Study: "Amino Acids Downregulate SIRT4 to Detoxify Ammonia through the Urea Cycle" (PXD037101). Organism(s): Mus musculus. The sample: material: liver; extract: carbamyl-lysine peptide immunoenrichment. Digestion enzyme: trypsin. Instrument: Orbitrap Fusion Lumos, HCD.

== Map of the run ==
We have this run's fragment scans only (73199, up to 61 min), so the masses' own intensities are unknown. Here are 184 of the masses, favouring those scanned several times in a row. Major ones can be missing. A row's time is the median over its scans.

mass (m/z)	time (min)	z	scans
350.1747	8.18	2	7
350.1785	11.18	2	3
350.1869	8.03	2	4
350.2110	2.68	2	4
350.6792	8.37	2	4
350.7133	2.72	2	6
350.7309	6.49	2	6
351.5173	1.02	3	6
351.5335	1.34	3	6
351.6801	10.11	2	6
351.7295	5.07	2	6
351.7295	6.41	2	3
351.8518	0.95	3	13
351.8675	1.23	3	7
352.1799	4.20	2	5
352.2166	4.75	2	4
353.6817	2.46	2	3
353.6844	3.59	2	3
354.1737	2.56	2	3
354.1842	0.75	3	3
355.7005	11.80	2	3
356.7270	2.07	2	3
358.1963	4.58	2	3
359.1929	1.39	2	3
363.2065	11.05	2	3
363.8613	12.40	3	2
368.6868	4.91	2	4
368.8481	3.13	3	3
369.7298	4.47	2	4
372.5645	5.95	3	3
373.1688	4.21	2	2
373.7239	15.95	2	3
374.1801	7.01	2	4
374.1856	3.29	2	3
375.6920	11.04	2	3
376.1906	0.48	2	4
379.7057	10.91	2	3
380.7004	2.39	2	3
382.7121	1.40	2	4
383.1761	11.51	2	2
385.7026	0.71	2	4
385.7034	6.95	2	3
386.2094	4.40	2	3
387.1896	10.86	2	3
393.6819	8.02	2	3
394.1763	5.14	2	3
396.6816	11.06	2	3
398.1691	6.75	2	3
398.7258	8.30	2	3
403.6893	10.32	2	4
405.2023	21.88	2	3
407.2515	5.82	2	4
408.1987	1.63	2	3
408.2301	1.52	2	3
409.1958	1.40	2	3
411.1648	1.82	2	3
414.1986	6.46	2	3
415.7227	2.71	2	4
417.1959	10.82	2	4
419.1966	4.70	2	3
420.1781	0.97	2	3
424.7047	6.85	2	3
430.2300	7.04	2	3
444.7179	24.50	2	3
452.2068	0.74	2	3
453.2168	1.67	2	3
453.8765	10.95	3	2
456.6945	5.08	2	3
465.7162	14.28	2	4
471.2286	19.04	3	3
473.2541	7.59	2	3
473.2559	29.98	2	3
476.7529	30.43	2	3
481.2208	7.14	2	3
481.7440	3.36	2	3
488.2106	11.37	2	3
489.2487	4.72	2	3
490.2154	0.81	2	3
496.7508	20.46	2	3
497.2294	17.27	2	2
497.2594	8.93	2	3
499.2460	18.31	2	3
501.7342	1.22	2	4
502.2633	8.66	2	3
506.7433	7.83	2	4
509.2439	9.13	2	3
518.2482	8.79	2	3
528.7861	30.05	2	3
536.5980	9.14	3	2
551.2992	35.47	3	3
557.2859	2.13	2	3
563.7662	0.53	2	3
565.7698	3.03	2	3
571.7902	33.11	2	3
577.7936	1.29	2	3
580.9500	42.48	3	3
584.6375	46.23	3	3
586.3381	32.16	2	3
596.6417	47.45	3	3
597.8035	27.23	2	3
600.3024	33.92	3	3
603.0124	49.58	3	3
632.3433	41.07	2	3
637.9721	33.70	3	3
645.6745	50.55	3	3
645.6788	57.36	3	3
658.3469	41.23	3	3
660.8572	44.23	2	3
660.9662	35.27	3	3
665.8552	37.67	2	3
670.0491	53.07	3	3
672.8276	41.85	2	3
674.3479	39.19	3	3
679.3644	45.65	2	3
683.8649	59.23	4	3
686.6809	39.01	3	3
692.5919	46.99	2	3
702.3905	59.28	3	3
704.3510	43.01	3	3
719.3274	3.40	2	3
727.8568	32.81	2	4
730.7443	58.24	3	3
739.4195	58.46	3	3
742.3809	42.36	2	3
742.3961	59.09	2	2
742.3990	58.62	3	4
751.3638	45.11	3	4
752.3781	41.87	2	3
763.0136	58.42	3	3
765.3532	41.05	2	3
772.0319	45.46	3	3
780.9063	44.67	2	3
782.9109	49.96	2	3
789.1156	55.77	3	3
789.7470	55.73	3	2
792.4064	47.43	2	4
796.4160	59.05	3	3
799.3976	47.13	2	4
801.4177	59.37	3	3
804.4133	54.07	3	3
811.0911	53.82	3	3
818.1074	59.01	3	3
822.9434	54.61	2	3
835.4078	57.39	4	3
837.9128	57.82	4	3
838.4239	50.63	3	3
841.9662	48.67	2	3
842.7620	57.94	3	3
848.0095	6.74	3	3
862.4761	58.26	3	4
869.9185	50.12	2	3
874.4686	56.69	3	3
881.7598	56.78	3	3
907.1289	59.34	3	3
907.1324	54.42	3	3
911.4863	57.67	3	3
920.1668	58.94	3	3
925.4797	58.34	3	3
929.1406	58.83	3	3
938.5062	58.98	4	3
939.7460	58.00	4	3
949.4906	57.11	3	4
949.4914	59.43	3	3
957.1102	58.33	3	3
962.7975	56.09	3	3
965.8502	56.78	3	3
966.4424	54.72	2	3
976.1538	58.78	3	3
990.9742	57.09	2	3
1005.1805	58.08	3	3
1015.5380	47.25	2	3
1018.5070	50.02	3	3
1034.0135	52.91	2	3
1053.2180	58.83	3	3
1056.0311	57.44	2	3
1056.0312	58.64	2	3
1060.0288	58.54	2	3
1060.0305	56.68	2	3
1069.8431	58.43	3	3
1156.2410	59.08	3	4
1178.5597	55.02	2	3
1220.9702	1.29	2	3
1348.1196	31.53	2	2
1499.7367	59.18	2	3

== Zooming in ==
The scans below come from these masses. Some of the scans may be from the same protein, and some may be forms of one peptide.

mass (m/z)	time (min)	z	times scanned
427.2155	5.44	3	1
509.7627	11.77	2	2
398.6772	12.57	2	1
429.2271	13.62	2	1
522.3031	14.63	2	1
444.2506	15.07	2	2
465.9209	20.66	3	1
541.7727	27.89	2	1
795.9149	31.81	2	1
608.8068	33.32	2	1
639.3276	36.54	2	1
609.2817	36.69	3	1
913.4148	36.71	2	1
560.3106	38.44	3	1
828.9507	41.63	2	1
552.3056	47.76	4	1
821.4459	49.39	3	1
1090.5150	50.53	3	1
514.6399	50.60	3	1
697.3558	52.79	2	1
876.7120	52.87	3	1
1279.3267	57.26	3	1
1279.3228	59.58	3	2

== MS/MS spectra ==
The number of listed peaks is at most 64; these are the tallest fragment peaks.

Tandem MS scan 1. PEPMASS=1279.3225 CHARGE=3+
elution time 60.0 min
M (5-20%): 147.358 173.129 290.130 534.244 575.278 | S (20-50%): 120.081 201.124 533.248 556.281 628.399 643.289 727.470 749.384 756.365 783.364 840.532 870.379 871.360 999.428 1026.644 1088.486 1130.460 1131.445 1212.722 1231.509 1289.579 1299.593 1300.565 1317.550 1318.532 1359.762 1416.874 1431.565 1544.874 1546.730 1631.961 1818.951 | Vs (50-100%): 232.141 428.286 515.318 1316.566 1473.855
Marked peaks:
imm(F) 120.081
y2-NH3 201.124
y4 428.286
y5 515.318
y6 628.399
b5 643.289
y7 727.470
b6 756.365
y10 1026.644
b12-H2O 1299.593
b12-NH3 1300.565
y14 1416.874
y15 1473.855
y16 1544.874
y17 1631.961
ID: WVQDNIAN(+0.98)FGGNPGSVTIFGESAGGFSVSVLVLSPLAK 0.55 / WVQDNIANFGGN(+0.98)PGSVTIFGESAGGFSVSVLVLSPLAK 0.30 / other 0.15
Protein: Carboxylesterase 1D (Ces1d, Q8VCT4)

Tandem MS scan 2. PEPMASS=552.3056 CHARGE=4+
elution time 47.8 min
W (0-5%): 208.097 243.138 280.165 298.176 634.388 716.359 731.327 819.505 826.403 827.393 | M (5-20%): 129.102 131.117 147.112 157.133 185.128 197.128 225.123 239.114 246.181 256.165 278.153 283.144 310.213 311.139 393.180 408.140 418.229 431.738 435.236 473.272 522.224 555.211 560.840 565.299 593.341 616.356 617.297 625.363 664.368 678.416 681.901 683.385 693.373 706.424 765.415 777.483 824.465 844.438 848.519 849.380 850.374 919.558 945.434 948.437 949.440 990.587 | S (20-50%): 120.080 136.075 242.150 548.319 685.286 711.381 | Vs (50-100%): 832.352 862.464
Marked peaks:
b2-H2O++ 120.080
y1-H2O 129.102
y1 147.112
y9++ 560.840
y10-H2O++ 616.356
y10++ 625.363
y5 634.388
y11++ 681.901
y17+++ 693.373
b6 731.327
y6 819.505
b7-H2O 826.403
b7-NH3 827.393
ID: QKTEDELLETSLK(+57.02)LNLFK 0.40 / other 0.60
Protein: Carboxylesterase 1D (Ces1d, Q8VCT4), if the peptide is right

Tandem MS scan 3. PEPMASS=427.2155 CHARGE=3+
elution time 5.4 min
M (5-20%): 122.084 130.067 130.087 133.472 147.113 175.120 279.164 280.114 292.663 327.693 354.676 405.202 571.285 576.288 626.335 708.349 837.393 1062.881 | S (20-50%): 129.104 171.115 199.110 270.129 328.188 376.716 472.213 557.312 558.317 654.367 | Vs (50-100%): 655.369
Marked peaks:
y1 175.120
y5++ 354.676
y3 472.213
y4 571.285
y10++ 576.288
y5 708.349
y6 837.393
ID: KGASVEHVC(+57.02)HR 0.99
Protein: Developmentally-regulated GTP-binding protein 2 (Drg2, Q9QXB9)

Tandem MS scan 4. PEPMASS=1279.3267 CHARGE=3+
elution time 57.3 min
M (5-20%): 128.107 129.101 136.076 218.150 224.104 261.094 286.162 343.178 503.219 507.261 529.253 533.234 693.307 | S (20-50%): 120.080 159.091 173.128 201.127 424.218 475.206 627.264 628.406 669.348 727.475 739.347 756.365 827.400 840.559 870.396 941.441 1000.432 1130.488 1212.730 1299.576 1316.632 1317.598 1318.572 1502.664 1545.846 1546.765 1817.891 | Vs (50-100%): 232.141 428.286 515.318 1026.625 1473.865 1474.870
Marked peaks:
imm(F) 120.080
y1-H2O 129.101
imm(W) 159.091
y2-NH3 201.127
y2 218.150
y4 428.286
y5 515.318
y6 628.406
y7 727.475
b6-NH3 739.347
b6 756.365
b7 827.400
y8 840.559
b8 941.441
b12-H2O 1299.576
b12 1317.598
y15 1473.865
y15 M+1 1474.870
ID: WVQDNIANFGGN(+0.98)PGSVTIFGESAGGFSVSVLVLSPLAK 0.60 / WVQDNIANFGGNPGSVTIFGESAGGFSVSVLVLSPLAK via the M+1 peak 0.25 / other 0.15
Protein: Carboxylesterase 1D (Ces1d, Q8VCT4)

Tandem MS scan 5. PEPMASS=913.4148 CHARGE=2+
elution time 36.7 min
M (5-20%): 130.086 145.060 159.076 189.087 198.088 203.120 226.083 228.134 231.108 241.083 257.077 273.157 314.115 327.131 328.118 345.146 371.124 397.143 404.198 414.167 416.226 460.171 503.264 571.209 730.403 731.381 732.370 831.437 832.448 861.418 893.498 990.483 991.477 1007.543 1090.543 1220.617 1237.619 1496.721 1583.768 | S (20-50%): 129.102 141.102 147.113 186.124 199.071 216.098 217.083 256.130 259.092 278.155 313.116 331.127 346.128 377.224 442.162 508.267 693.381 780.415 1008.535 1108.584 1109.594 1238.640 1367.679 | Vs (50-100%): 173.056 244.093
Marked peaks:
y1-H2O 129.102
y1-NH3 130.086
a2 145.060
y1 147.113
AS internal 159.076
b2 173.056
SE-CO internal 189.087
SE-H2O internal 199.071
a3 216.098
SE internal 217.083
b3-H2O 226.083
NL internal 228.134
EE-H2O internal 241.083
b3 244.093
EE internal 259.092
SK(+57.02) internal 273.157
y2 278.155
b4-H2O 313.116
SEE-H2O internal 328.118
b4 331.127
SEE internal 346.128
y3 377.224
SK(+57.02)M internal 404.198
b5-H2O 442.162
b5 460.171
SK(+57.02)MV internal 503.264
y4 508.267
b6-H2O 571.209
y5 693.381
y6 780.415
y7 893.498
y8 1007.543
y9 1108.584
y10-NH3 1220.617
y10 1237.619
ID: DGASEEETNLSK(+57.02)MVMK 0.90
Protein: Carboxylesterase 1D (Ces1d, Q8VCT4)

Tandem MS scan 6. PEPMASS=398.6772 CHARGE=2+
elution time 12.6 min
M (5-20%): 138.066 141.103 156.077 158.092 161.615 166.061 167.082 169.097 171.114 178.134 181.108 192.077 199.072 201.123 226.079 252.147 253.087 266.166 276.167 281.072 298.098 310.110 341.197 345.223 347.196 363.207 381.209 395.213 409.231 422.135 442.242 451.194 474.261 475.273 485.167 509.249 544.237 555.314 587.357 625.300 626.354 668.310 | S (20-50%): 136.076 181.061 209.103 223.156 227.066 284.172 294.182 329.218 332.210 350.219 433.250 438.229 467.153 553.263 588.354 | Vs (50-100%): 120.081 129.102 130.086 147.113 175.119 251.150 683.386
Marked peaks:
imm(F) 120.081
y1-H2O 129.102
y1-NH3 130.086
y1 147.113
b2-H2O 226.079
b2-NH3 227.066
y2 294.182
y3-H2O 363.207
y3 381.209
y4 438.229
b5-H2O 485.167
y5 553.263
ID: QDDGSFK 0.98
Protein: Protein-glutamine gamma-glutamyltransferase K (Tgm1, Q9JLF6)

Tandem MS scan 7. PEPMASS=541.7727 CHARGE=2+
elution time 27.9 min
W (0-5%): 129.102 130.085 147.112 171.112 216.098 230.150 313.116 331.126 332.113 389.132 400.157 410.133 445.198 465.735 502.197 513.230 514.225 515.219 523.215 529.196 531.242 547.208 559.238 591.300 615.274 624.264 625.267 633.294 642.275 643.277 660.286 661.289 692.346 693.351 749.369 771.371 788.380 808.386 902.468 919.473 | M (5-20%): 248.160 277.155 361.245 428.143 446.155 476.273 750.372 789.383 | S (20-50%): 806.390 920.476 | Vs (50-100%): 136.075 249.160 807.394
Marked peaks:
y1-H2O 129.102
y1-NH3 130.085
imm(Y) 136.075
y1 147.112
LG internal 171.112
GGT internal 216.098
y2-H2O 230.150
y2 248.160
a2 249.160
b2 277.155
GGTD internal 331.126
y3 361.245
GTDD internal 389.132
y4 476.273
y5 591.300
y6 692.346
y7 749.369
y8-H2O 788.380
y8 806.390
y9 919.473
ID: YLGGTDDLTK 0.99
Protein: Carboxylesterase 1D (Ces1d, Q8VCT4)

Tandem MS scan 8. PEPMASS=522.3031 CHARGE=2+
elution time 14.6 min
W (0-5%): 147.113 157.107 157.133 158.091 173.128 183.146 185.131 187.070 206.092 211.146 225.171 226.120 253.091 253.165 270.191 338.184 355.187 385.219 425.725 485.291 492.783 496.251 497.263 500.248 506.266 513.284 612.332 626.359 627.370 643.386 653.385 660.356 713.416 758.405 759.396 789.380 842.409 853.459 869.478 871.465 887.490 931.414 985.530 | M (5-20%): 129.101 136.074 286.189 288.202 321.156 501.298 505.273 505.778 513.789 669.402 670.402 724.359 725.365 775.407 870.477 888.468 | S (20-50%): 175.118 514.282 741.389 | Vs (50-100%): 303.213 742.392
Marked peaks:
y1-H2O 157.107
y1-NH3 158.091
y1 175.118
b2-NH3 253.165
b2 270.191
y2-NH3 286.189
y2 303.213
b4-NH3 496.251
b4 513.284
parent-NH3++ 513.789
b5 626.359
y5 660.356
b6-NH3 724.359
b6 741.389
b7 869.478
y7-NH3 870.477
y7 887.490
ID: RLNELDKR 0.99
Protein: RDH16 family member 1 (Rdh16f1, E9Q9P8)

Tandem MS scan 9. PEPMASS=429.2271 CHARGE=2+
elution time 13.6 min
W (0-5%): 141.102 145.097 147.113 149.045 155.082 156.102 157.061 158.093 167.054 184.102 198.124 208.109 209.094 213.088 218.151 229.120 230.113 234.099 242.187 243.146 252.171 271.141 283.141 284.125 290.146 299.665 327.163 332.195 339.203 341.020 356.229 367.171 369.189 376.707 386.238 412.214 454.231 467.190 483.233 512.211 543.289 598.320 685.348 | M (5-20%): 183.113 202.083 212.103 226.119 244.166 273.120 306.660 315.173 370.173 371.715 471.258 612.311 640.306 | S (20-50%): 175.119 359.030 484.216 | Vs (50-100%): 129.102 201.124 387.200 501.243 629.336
Marked peaks:
y1-NH3 158.093
y1 175.119
a2 201.124
NP internal 212.103
PD internal 213.088
b2 229.120
LK internal 242.187
KN internal 243.146
y2-NH3 273.120
y2 290.146
y5-NH3++ 306.660
y5++ 315.173
b3-H2O 339.203
LKN internal 356.229
y3-H2O 369.189
y3-NH3 370.173
y6++ 371.715
y3 387.200
b4-NH3 454.231
b4 471.258
y4-H2O 483.233
y4-NH3 484.216
y4 501.243
y5-NH3 612.311
y5 629.336
ID: DLKNPDR 0.99
Protein: UDP-glucose 6-dehydrogenase (Ugdh, O70475)

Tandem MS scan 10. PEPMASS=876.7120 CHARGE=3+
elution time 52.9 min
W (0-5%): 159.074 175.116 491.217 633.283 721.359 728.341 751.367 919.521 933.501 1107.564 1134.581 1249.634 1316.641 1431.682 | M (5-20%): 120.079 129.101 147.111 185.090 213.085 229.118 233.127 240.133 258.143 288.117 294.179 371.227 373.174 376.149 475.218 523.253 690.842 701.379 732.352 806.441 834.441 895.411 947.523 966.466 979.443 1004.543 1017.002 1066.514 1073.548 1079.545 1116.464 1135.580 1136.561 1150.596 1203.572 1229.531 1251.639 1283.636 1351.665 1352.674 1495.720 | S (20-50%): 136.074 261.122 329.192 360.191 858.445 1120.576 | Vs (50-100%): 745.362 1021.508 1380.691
Marked peaks:
imm(F) 120.079
y1-H2O 129.101
imm(Y) 136.074
y1 147.111
a2 185.090
b2 213.085
y2 294.179
b3 376.149
y11++ 721.359
y8 1116.464
y9 1229.531
y12-NH3 1495.720
ID: DPYEAC(+57.02)DGAHALVIC(+57.02)TEWDMFK 0.90
Protein: UDP-glucose 6-dehydrogenase (Ugdh, O70475)
Another precursor seems to contribute: GSIDPYVYLPFGNGPR, 2+, precursor 876.44. Ions: y1 175.116, b3 258.143, y3 329.192, b6 633.283, b7 732.352, b8 895.411

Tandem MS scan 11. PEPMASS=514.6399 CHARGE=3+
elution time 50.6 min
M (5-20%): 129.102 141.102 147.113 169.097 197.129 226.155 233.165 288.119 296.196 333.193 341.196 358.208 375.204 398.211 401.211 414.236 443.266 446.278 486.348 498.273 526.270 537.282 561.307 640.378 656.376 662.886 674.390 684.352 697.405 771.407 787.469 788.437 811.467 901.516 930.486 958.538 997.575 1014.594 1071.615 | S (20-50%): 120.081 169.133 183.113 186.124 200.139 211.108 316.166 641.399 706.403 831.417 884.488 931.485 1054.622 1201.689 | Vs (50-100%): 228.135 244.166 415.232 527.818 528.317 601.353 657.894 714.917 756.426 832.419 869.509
Marked peaks:
imm(F) 120.081
y1-H2O 129.102
y1 147.113
a2 200.139
b2-NH3 211.108
y2-H2O 226.155
b2 228.135
y2 244.166
FK(+57.02) internal 333.193
y3 358.208
NLF internal 375.204
K(+57.02)LD internal 414.236
y4 415.232
LFK(+57.02) internal 446.278
y9++ 527.818
y5 528.317
FK(+57.02)LD internal 561.307
y10++ 601.353
y6 641.399
b5-NH3 656.376
y11++ 657.894
y12-NH3++ 706.403
y12++ 714.917
y7 756.426
y8 869.509
b7-NH3 884.488
b7 901.516
b8-NH3 997.575
b8 1014.594
y9 1054.622
y10 1201.689
ID: LNLFK(+57.02)LDLLGNPK 0.90
Protein: Carboxylesterase 1D (Ces1d, Q8VCT4)

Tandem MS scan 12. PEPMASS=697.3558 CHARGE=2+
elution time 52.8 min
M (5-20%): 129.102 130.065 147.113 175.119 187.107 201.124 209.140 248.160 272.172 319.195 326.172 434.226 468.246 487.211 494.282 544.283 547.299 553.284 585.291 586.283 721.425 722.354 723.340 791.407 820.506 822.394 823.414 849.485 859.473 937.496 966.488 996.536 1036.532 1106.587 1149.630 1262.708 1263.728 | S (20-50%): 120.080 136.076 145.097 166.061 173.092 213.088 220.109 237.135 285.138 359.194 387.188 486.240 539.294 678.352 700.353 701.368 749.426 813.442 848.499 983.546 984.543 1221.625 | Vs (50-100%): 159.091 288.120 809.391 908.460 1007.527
Marked peaks:
y1-H2O 129.102
a2 145.097
y1 147.113
b2 173.092
y2 248.160
b3 288.120
y3 319.195
a4 359.194
b4 387.188
y4 434.226
b5-H2O 468.246
y6 678.352
y7 809.391
y8 908.460
y9 1007.527
y10 1106.587
y11 1221.625
ID: TADVVVMMLDATK 0.99
Protein: Developmentally-regulated GTP-binding protein 2 (Drg2, Q9QXB9)

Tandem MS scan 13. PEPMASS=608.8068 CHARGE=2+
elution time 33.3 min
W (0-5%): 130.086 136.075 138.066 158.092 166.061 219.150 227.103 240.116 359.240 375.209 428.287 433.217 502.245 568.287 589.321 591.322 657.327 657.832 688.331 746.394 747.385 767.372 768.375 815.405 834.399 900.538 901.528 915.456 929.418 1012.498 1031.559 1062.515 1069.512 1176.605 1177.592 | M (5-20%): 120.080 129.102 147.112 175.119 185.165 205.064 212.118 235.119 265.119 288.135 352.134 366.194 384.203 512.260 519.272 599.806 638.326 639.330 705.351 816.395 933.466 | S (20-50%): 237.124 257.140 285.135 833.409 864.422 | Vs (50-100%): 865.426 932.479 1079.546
Marked peaks:
imm(F) 120.080
y1-NH3 158.092
y1 175.119
a2 257.140
b2 285.135
y3 359.240
b3-H2O 366.194
b3 384.203
y4-NH3 502.245
b4 512.260
y4 519.272
parent-H2O++ 599.806
y5-NH3 688.331
y5 705.351
y6 833.409
y7-NH3 915.456
b7 929.418
y7 932.479
y8-NH3 1062.515
y8 1079.546
ID: HFVQWC(+57.02)ALR 0.99
Protein: Deoxynucleoside triphosphate triphosphohydrolase SAMHD1 (Samhd1, Q60710)

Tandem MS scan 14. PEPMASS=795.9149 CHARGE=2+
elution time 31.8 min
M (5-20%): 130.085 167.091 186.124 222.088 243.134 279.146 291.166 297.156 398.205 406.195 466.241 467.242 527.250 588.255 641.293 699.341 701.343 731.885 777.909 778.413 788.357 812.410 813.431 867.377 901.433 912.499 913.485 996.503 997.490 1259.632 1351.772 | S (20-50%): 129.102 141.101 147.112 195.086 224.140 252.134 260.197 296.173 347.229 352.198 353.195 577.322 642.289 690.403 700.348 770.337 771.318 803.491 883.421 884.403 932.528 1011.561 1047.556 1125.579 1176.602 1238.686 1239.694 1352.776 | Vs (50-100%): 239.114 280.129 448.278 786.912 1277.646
Marked peaks:
y1-H2O 129.102
y1-NH3 130.085
y1 147.112
EL internal 243.134
y2 260.197
b2-H2O 296.173
b2-NH3 297.156
y3 347.229
b3-NH3 398.205
y4 448.278
b4-NH3 527.250
y5 577.322
b5-H2O 641.293
y6 690.403
y12++ 731.885
b6-H2O 770.337
b6-NH3 771.318
parent-H2O++ 786.912
y7 803.491
b7-H2O 883.421
b7-NH3 884.403
b7 901.433
y8 932.528
b8-H2O 996.503
b8-NH3 997.490
y9 1047.556
y10 1176.602
y11-H2O 1259.632
y11 1277.646
ID: QK(+57.02)TEDELLETSLK 0.75 / other 0.25
Protein: Carboxylesterase 1D (Ces1d, Q8VCT4), if the peptide is right

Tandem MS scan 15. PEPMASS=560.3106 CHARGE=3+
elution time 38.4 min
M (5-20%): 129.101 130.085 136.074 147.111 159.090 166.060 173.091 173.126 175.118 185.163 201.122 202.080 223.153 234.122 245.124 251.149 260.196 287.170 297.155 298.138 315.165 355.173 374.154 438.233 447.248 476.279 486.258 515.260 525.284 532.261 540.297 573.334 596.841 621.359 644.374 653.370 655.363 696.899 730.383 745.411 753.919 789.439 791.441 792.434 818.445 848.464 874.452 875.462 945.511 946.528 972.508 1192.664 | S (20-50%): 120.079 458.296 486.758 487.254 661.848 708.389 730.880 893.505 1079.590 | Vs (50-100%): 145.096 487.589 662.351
Marked peaks:
y1-H2O 129.101
y1-NH3 130.085
imm(Y) 136.074
a2 145.096
y1 147.111
imm(W) 159.090
b2 173.091
y2 260.196
NSL-H2O internal 297.155
NSL internal 315.165
y4 458.296
b5 487.254
y8++ 540.297
y9++ 596.841
y5 621.359
y10-H2O++ 644.374
y10++ 653.370
y11++ 696.899
y6 708.389
y12-NH3++ 745.411
y12++ 753.919
y13++ 789.439
y7 893.505
y8 1079.590
y9 1192.664
ID: TANSLLWK(+57.02)SYPTLK 0.90
Protein: Carboxylesterase 1D (Ces1d, Q8VCT4)

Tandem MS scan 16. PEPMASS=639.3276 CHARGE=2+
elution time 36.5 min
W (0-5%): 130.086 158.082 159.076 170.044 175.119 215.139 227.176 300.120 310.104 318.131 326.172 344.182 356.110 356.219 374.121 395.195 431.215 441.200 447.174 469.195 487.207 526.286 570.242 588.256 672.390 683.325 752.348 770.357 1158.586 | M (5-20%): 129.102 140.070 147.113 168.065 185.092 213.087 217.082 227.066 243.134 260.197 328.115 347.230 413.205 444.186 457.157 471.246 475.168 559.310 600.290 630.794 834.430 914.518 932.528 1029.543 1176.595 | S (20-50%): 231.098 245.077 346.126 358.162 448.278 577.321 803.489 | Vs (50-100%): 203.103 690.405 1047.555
Marked peaks:
y1-H2O 129.102
y1-NH3 130.086
y1 147.113
a2 203.103
b2-H2O 213.087
EL-CO internal 215.139
ED-CO internal 217.082
ED-H2O internal 227.066
LL internal 227.176
b2 231.098
EL internal 243.134
ED internal 245.077
y2 260.197
a3 318.131
LET-H2O internal 326.172
b3-H2O 328.115
LET internal 344.182
b3 346.126
y3 347.230
EDE-H2O internal 356.110
ELL internal 356.219
DEL internal 358.162
EDE internal 374.121
LETS internal 431.215
a4 447.174
y4 448.278
b4-H2O 457.157
DELL internal 471.246
b4 475.168
EDEL internal 487.207
y5-H2O 559.310
b5-H2O 570.242
y5 577.321
b5 588.256
y6-H2O 672.390
b6-H2O 683.325
y6 690.405
y7 803.489
y8-H2O 914.518
y8 932.528
y9-H2O 1029.543
y9 1047.555
y10-H2O 1158.586
y10 1176.595
ID: TEDELLETSLK 0.99
Protein: Carboxylesterase 1D (Ces1d, Q8VCT4)

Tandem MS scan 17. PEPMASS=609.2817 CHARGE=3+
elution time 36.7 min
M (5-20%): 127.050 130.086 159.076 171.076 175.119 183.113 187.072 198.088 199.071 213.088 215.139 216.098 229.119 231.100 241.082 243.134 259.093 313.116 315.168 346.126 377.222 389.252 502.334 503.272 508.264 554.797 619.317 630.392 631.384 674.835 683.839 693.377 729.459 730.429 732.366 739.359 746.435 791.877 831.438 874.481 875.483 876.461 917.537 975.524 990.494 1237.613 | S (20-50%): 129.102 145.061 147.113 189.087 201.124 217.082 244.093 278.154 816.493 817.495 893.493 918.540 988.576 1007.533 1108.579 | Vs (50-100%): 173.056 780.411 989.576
The same neutral mass as scan 5, in a different charge state and at about the same time. The peaks in common include scan 5's y2, y3, y4, y5, y6, y7, y8 and y9.
Marked peaks:
y1-H2O 129.102
y1-NH3 130.086
a2 145.061
y1 147.113
AS internal 159.076
b2 173.056
LS-H2O internal 183.113
SE-CO internal 189.087
SE-H2O internal 199.071
LS internal 201.124
a3 216.098
SE internal 217.082
EE-H2O internal 241.082
b3 244.093
EE internal 259.093
y2 278.154
b4-H2O 313.116
NLS internal 315.168
SEE internal 346.126
y3 377.222
y4 508.264
y9++ 554.797
y10++ 619.317
y11-H2O++ 674.835
y11++ 683.839
y5 693.377
y12-H2O++ 739.359
y6 780.411
y13++ 791.877
y7-H2O 875.483
y7-NH3 876.461
y7 893.493
y8 1007.533
y9 1108.579
ID: DGASEEETNLSK(+57.02)MVMK 0.75 / other 0.25
Protein: Carboxylesterase 1D (Ces1d, Q8VCT4), if the peptide is right

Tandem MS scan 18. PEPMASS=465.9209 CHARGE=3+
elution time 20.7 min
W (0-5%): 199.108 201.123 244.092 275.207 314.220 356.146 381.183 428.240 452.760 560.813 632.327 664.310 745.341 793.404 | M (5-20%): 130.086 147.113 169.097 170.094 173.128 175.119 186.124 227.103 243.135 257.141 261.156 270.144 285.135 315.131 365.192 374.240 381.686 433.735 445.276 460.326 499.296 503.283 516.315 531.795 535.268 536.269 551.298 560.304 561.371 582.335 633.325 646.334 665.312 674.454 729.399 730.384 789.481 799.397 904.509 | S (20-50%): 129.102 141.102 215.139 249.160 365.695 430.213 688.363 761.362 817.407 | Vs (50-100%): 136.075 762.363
Relative to scan 7, the neutral mass is about 313.21 Da heavier. Recurring here: scan 7's y1. Shifted by that mass: that scan's y2 to 561.371 (y4 here), y3 to 674.454 (y5 here), y4 to 789.481 (y6 here), y5 to 904.509 (y7 here).
Marked peaks:
y1-H2O 129.102
y1-NH3 130.086
imm(Y) 136.075
y1 147.113
a2 249.160
y2 275.207
y7++ 452.760
y3 460.326
y8++ 503.283
y9++ 531.795
y10-H2O++ 551.298
y10++ 560.304
y4 561.371
y5 674.454
y6 789.481
y7 904.509
ID: YLGGTDDLTK(+57.02)KK 0.70 / YLGGTDDLTKK(+57.02)K 0.15
Protein: Carboxylesterase 1D (Ces1d, Q8VCT4)

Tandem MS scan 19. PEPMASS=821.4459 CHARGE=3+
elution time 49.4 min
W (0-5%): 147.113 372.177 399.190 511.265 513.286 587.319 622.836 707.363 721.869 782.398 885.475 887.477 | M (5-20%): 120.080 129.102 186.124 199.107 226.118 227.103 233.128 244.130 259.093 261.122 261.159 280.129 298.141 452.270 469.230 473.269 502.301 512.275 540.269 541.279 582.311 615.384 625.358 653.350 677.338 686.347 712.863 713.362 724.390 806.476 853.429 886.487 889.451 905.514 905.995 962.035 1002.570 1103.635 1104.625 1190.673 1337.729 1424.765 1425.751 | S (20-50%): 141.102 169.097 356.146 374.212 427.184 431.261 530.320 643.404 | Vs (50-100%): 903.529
Marked peaks:
imm(F) 120.080
y1-H2O 129.102
a2 141.102
y1 147.113
b2 169.097
PE-CO internal 199.107
PE internal 227.103
PY-CO internal 233.128
y2-NH3 244.130
EE internal 259.093
PY internal 261.122
y2 261.159
b3-H2O 280.129
b3 298.141
PEE internal 356.146
EEI internal 372.177
a4 399.190
b4 427.184
y4 431.261
y8++ 452.270
PEEI internal 469.230
b9-NH3++ 511.265
y5 530.320
b5 540.269
PEEIL internal 582.311
y11-NH3++ 587.319
a6 625.358
y6 643.404
b6 653.350
b13-H2O++ 721.869
b7 724.390
y7 806.476
b8 853.429
y8-NH3 886.487
y8 903.529
y17++ 962.035
y10 1103.635
y11 1190.673
y12 1337.729
y13 1424.765
ID: APEEILAEK(+57.02)SFSTVPYIVGINK 0.90
Protein: Carboxylesterase 1D (Ces1d, Q8VCT4)

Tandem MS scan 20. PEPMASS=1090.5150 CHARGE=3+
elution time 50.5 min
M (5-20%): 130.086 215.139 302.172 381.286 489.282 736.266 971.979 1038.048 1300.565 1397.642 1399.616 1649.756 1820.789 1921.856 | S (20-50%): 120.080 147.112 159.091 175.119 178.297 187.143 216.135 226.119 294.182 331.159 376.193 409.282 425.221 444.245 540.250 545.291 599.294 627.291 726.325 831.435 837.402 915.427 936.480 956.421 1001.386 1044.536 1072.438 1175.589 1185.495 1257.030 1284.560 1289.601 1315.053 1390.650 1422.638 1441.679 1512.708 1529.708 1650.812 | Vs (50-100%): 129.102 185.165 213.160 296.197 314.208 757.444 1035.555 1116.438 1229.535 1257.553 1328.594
Relative to scan 10, this peptide measures about 641.41 Da heavier. The peaks in common include scan 10's y1, y2, y8 and y9.
Marked peaks:
imm(F) 120.080
y1-H2O 129.102
y1-NH3 130.086
y1 147.112
imm(W) 159.091
a2 185.165
TI-CO internal 187.143
b2 213.160
TI internal 215.139
SK internal 216.135
y2 294.182
b3-H2O 296.197
TIS internal 302.172
b3 314.208
SKD internal 331.159
b4-H2O 409.282
y3 425.221
ISKD internal 444.245
y4 540.250
y5 726.325
b7 757.444
y7 956.421
y8 1116.438
y9 1229.535
y21++ 1257.030
y10 1328.594
y11 1441.679
y12 1512.708
y13 1649.756
ID: LVTISKDPYEAC(+57.02)DGAHALVIC(+57.02)TEWDMFK 0.99
Protein: UDP-glucose 6-dehydrogenase (Ugdh, O70475)
Another precursor seems to contribute: LNDHFPLVVWQTGSGTQTNMNVNEVISNR, 3+, precursor 1090.87. Ions: y1 175.119, y3 376.193, b5 627.291, y7 831.435, b9 1035.555, y9 1044.536

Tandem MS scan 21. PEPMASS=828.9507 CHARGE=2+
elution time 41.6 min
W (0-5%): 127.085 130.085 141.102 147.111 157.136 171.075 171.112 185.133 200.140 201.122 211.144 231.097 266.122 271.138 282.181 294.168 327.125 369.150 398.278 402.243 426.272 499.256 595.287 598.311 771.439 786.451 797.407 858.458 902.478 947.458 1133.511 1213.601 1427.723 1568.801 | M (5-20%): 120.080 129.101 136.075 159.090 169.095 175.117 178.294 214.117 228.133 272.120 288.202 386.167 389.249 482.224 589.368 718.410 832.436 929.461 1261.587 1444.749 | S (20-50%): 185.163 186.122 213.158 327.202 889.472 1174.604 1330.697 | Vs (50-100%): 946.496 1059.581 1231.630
Marked peaks:
IG internal 171.112
y1 175.117
a2 185.163
NV-CO internal 186.122
LN-CO internal 200.140
TV internal 201.122
b2 213.158
NV internal 214.117
LN internal 228.133
ET internal 231.097
NVG internal 271.138
y2 288.202
b3 327.202
NVGD internal 386.167
y3 389.249
a4 398.278
b4 426.272
y5 589.368
b6 598.311
y6 718.410
y7 832.436
y8 889.472
y9-NH3 929.461
y9 946.496
y10 1059.581
y11 1174.604
y12-H2O 1213.601
y12 1231.630
y13 1330.697
y14-NH3 1427.723
y14 1444.749
ID: VLNVGDIGGNETVTLR 0.99
Protein: Protein-glutamine gamma-glutamyltransferase K (Tgm1, Q9JLF6)

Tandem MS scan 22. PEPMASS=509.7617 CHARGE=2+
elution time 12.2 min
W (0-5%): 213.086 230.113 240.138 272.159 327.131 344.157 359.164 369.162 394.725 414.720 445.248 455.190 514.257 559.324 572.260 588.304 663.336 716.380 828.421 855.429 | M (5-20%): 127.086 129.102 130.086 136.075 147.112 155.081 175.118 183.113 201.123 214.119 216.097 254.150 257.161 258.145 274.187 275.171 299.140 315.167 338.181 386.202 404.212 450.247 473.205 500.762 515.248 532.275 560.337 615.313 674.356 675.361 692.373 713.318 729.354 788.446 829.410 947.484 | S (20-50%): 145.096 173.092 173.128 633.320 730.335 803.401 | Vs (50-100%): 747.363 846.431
Marked peaks:
y1-H2O 129.102
y1-NH3 130.086
a2 145.096
y1 147.112
b2-H2O 155.081
b2 173.092
TV-CO internal 173.128
TV-H2O internal 183.113
TV internal 201.123
VN internal 214.119
NT internal 216.097
TQ internal 230.113
b3-H2O 254.150
y2-H2O 257.161
y2-NH3 258.145
b3 272.159
y2 275.171
TVN internal 315.167
NTQ internal 344.157
b4 386.202
y3 404.212
y7-H2O++ 414.720
parent-H2O++ 500.762
y4-H2O 514.257
y4-NH3 515.248
y4 532.275
b6 615.313
y5 633.320
y6-H2O 729.354
y6-NH3 730.335
y6 747.363
y7-H2O 828.421
y7-NH3 829.410
y7 846.431
y8 947.484
ID: ATVNTQEQK 0.99
Protein: Dual specificity mitogen-activated protein kinase kinase 3 (Map2k3, O09110)

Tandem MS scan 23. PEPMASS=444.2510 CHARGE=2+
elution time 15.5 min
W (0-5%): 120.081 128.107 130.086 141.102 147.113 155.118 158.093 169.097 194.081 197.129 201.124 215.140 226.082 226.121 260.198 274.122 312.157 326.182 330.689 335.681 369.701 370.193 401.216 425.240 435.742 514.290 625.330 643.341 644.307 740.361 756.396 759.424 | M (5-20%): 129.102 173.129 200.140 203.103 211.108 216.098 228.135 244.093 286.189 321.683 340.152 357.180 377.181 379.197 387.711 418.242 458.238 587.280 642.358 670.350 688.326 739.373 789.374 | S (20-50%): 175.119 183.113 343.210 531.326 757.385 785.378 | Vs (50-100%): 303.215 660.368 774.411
Compared with scan 8, this peptide measures about 156.10 Da lighter. Recurring here: that scan's y1, y2 and y5. Moved by the same mass: that scan's b4 to 357.180 (b3 here).
Marked peaks:
y1-NH3 158.093
y1 175.119
a2 200.140
b2-NH3 211.108
NE-CO internal 216.098
NE-H2O internal 226.082
b2 228.135
NE internal 244.093
y2-NH3 286.189
y2 303.215
y5-H2O++ 321.683
y5++ 330.689
b3-NH3 340.152
b3 357.180
y6-NH3++ 379.197
y6++ 387.711
y3-NH3 401.216
y3 418.242
parent-NH3++ 435.742
y4 531.326
y5-H2O 642.358
y5-NH3 643.341
y5 660.368
y6-H2O 756.396
y6-NH3 757.385
y6 774.411
ID: LNELDKR 0.99
Protein: RDH16 family member 1 (Rdh16f1, E9Q9P8)

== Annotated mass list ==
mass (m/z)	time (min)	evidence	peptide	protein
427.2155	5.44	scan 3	KGASVEHVC(+57.02)HR	Drg2
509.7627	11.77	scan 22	ATVNTQEQK	Map2k3
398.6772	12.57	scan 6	QDDGSFK	Tgm1
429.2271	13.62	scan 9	DLKNPDR	Ugdh
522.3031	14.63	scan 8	RLNELDKR	Rdh16f1
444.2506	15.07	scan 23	LNELDKR	Rdh16f1
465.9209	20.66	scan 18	YLGGTDDLTK(+57.02)KK (site uncertain)	Ces1d
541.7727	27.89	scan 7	YLGGTDDLTK	Ces1d
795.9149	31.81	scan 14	QK(+57.02)TEDELLETSLK (uncertain)	Ces1d, if the peptide is right
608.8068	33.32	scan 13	HFVQWC(+57.02)ALR	Samhd1
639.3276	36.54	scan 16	TEDELLETSLK	Ces1d
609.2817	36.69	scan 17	DGASEEETNLSK(+57.02)MVMK (uncertain)	Ces1d, if the peptide is right
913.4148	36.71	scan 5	DGASEEETNLSK(+57.02)MVMK	Ces1d
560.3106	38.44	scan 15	TANSLLWK(+57.02)SYPTLK	Ces1d
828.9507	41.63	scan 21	VLNVGDIGGNETVTLR	Tgm1
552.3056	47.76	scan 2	QKTEDELLETSLK(+57.02)LNLFK (only a guess)	Ces1d, if the peptide is right
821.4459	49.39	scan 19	APEEILAEK(+57.02)SFSTVPYIVGINK	Ces1d
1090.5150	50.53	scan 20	LVTISKDPYEAC(+57.02)DGAHALVIC(+57.02)TEWDMFK	Ugdh
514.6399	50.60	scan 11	LNLFK(+57.02)LDLLGNPK	Ces1d
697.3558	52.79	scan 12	TADVVVMMLDATK	Drg2
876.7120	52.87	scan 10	DPYEAC(+57.02)DGAHALVIC(+57.02)TEWDMFK	Ugdh
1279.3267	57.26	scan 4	WVQDNIANFGGN(+0.98)PGSVTIFGESAGGFSVSVLVLSPLAK (uncertain)	Ces1d
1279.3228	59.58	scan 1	WVQDNIAN(+0.98)FGGNPGSVTIFGESAGGFSVSVLVLSPLAK (uncertain)	Ces1d

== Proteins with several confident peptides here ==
- Scans 1, 4, 5, 7, 11, 15, 16, 18 and 19: 8 peptides of Carboxylesterase 1D (Ces1d, Q8VCT4). These scans cover residues 200-237, 289-312, 330-351, 375-388, 401-412 and 481-496 of its 565 residues. Scans 2, 14 and 17 may belong here too.
- Scans 3 and 12: 2 peptides of Developmentally-regulated GTP-binding protein 2 (Drg2, Q9QXB9). These scans cover residues 139-151 and 311-321 of its 364 residues.
- Scans 6 and 21: 2 peptides of Protein-glutamine gamma-glutamyltransferase K (Tgm1, Q9JLF6). These scans cover residues 507-513 and 737-752 of its 815 residues.
- Scans 8 and 23: 2 peptides of RDH16 family member 1 (Rdh16f1, E9Q9P8). These scans cover residues 249-256 of its 317 residues.
- Scans 9, 10 and 20: 3 peptides of UDP-glucose 6-dehydrogenase (Ugdh, O70475). These scans cover residues 171-177 and 394-421 of its 493 residues.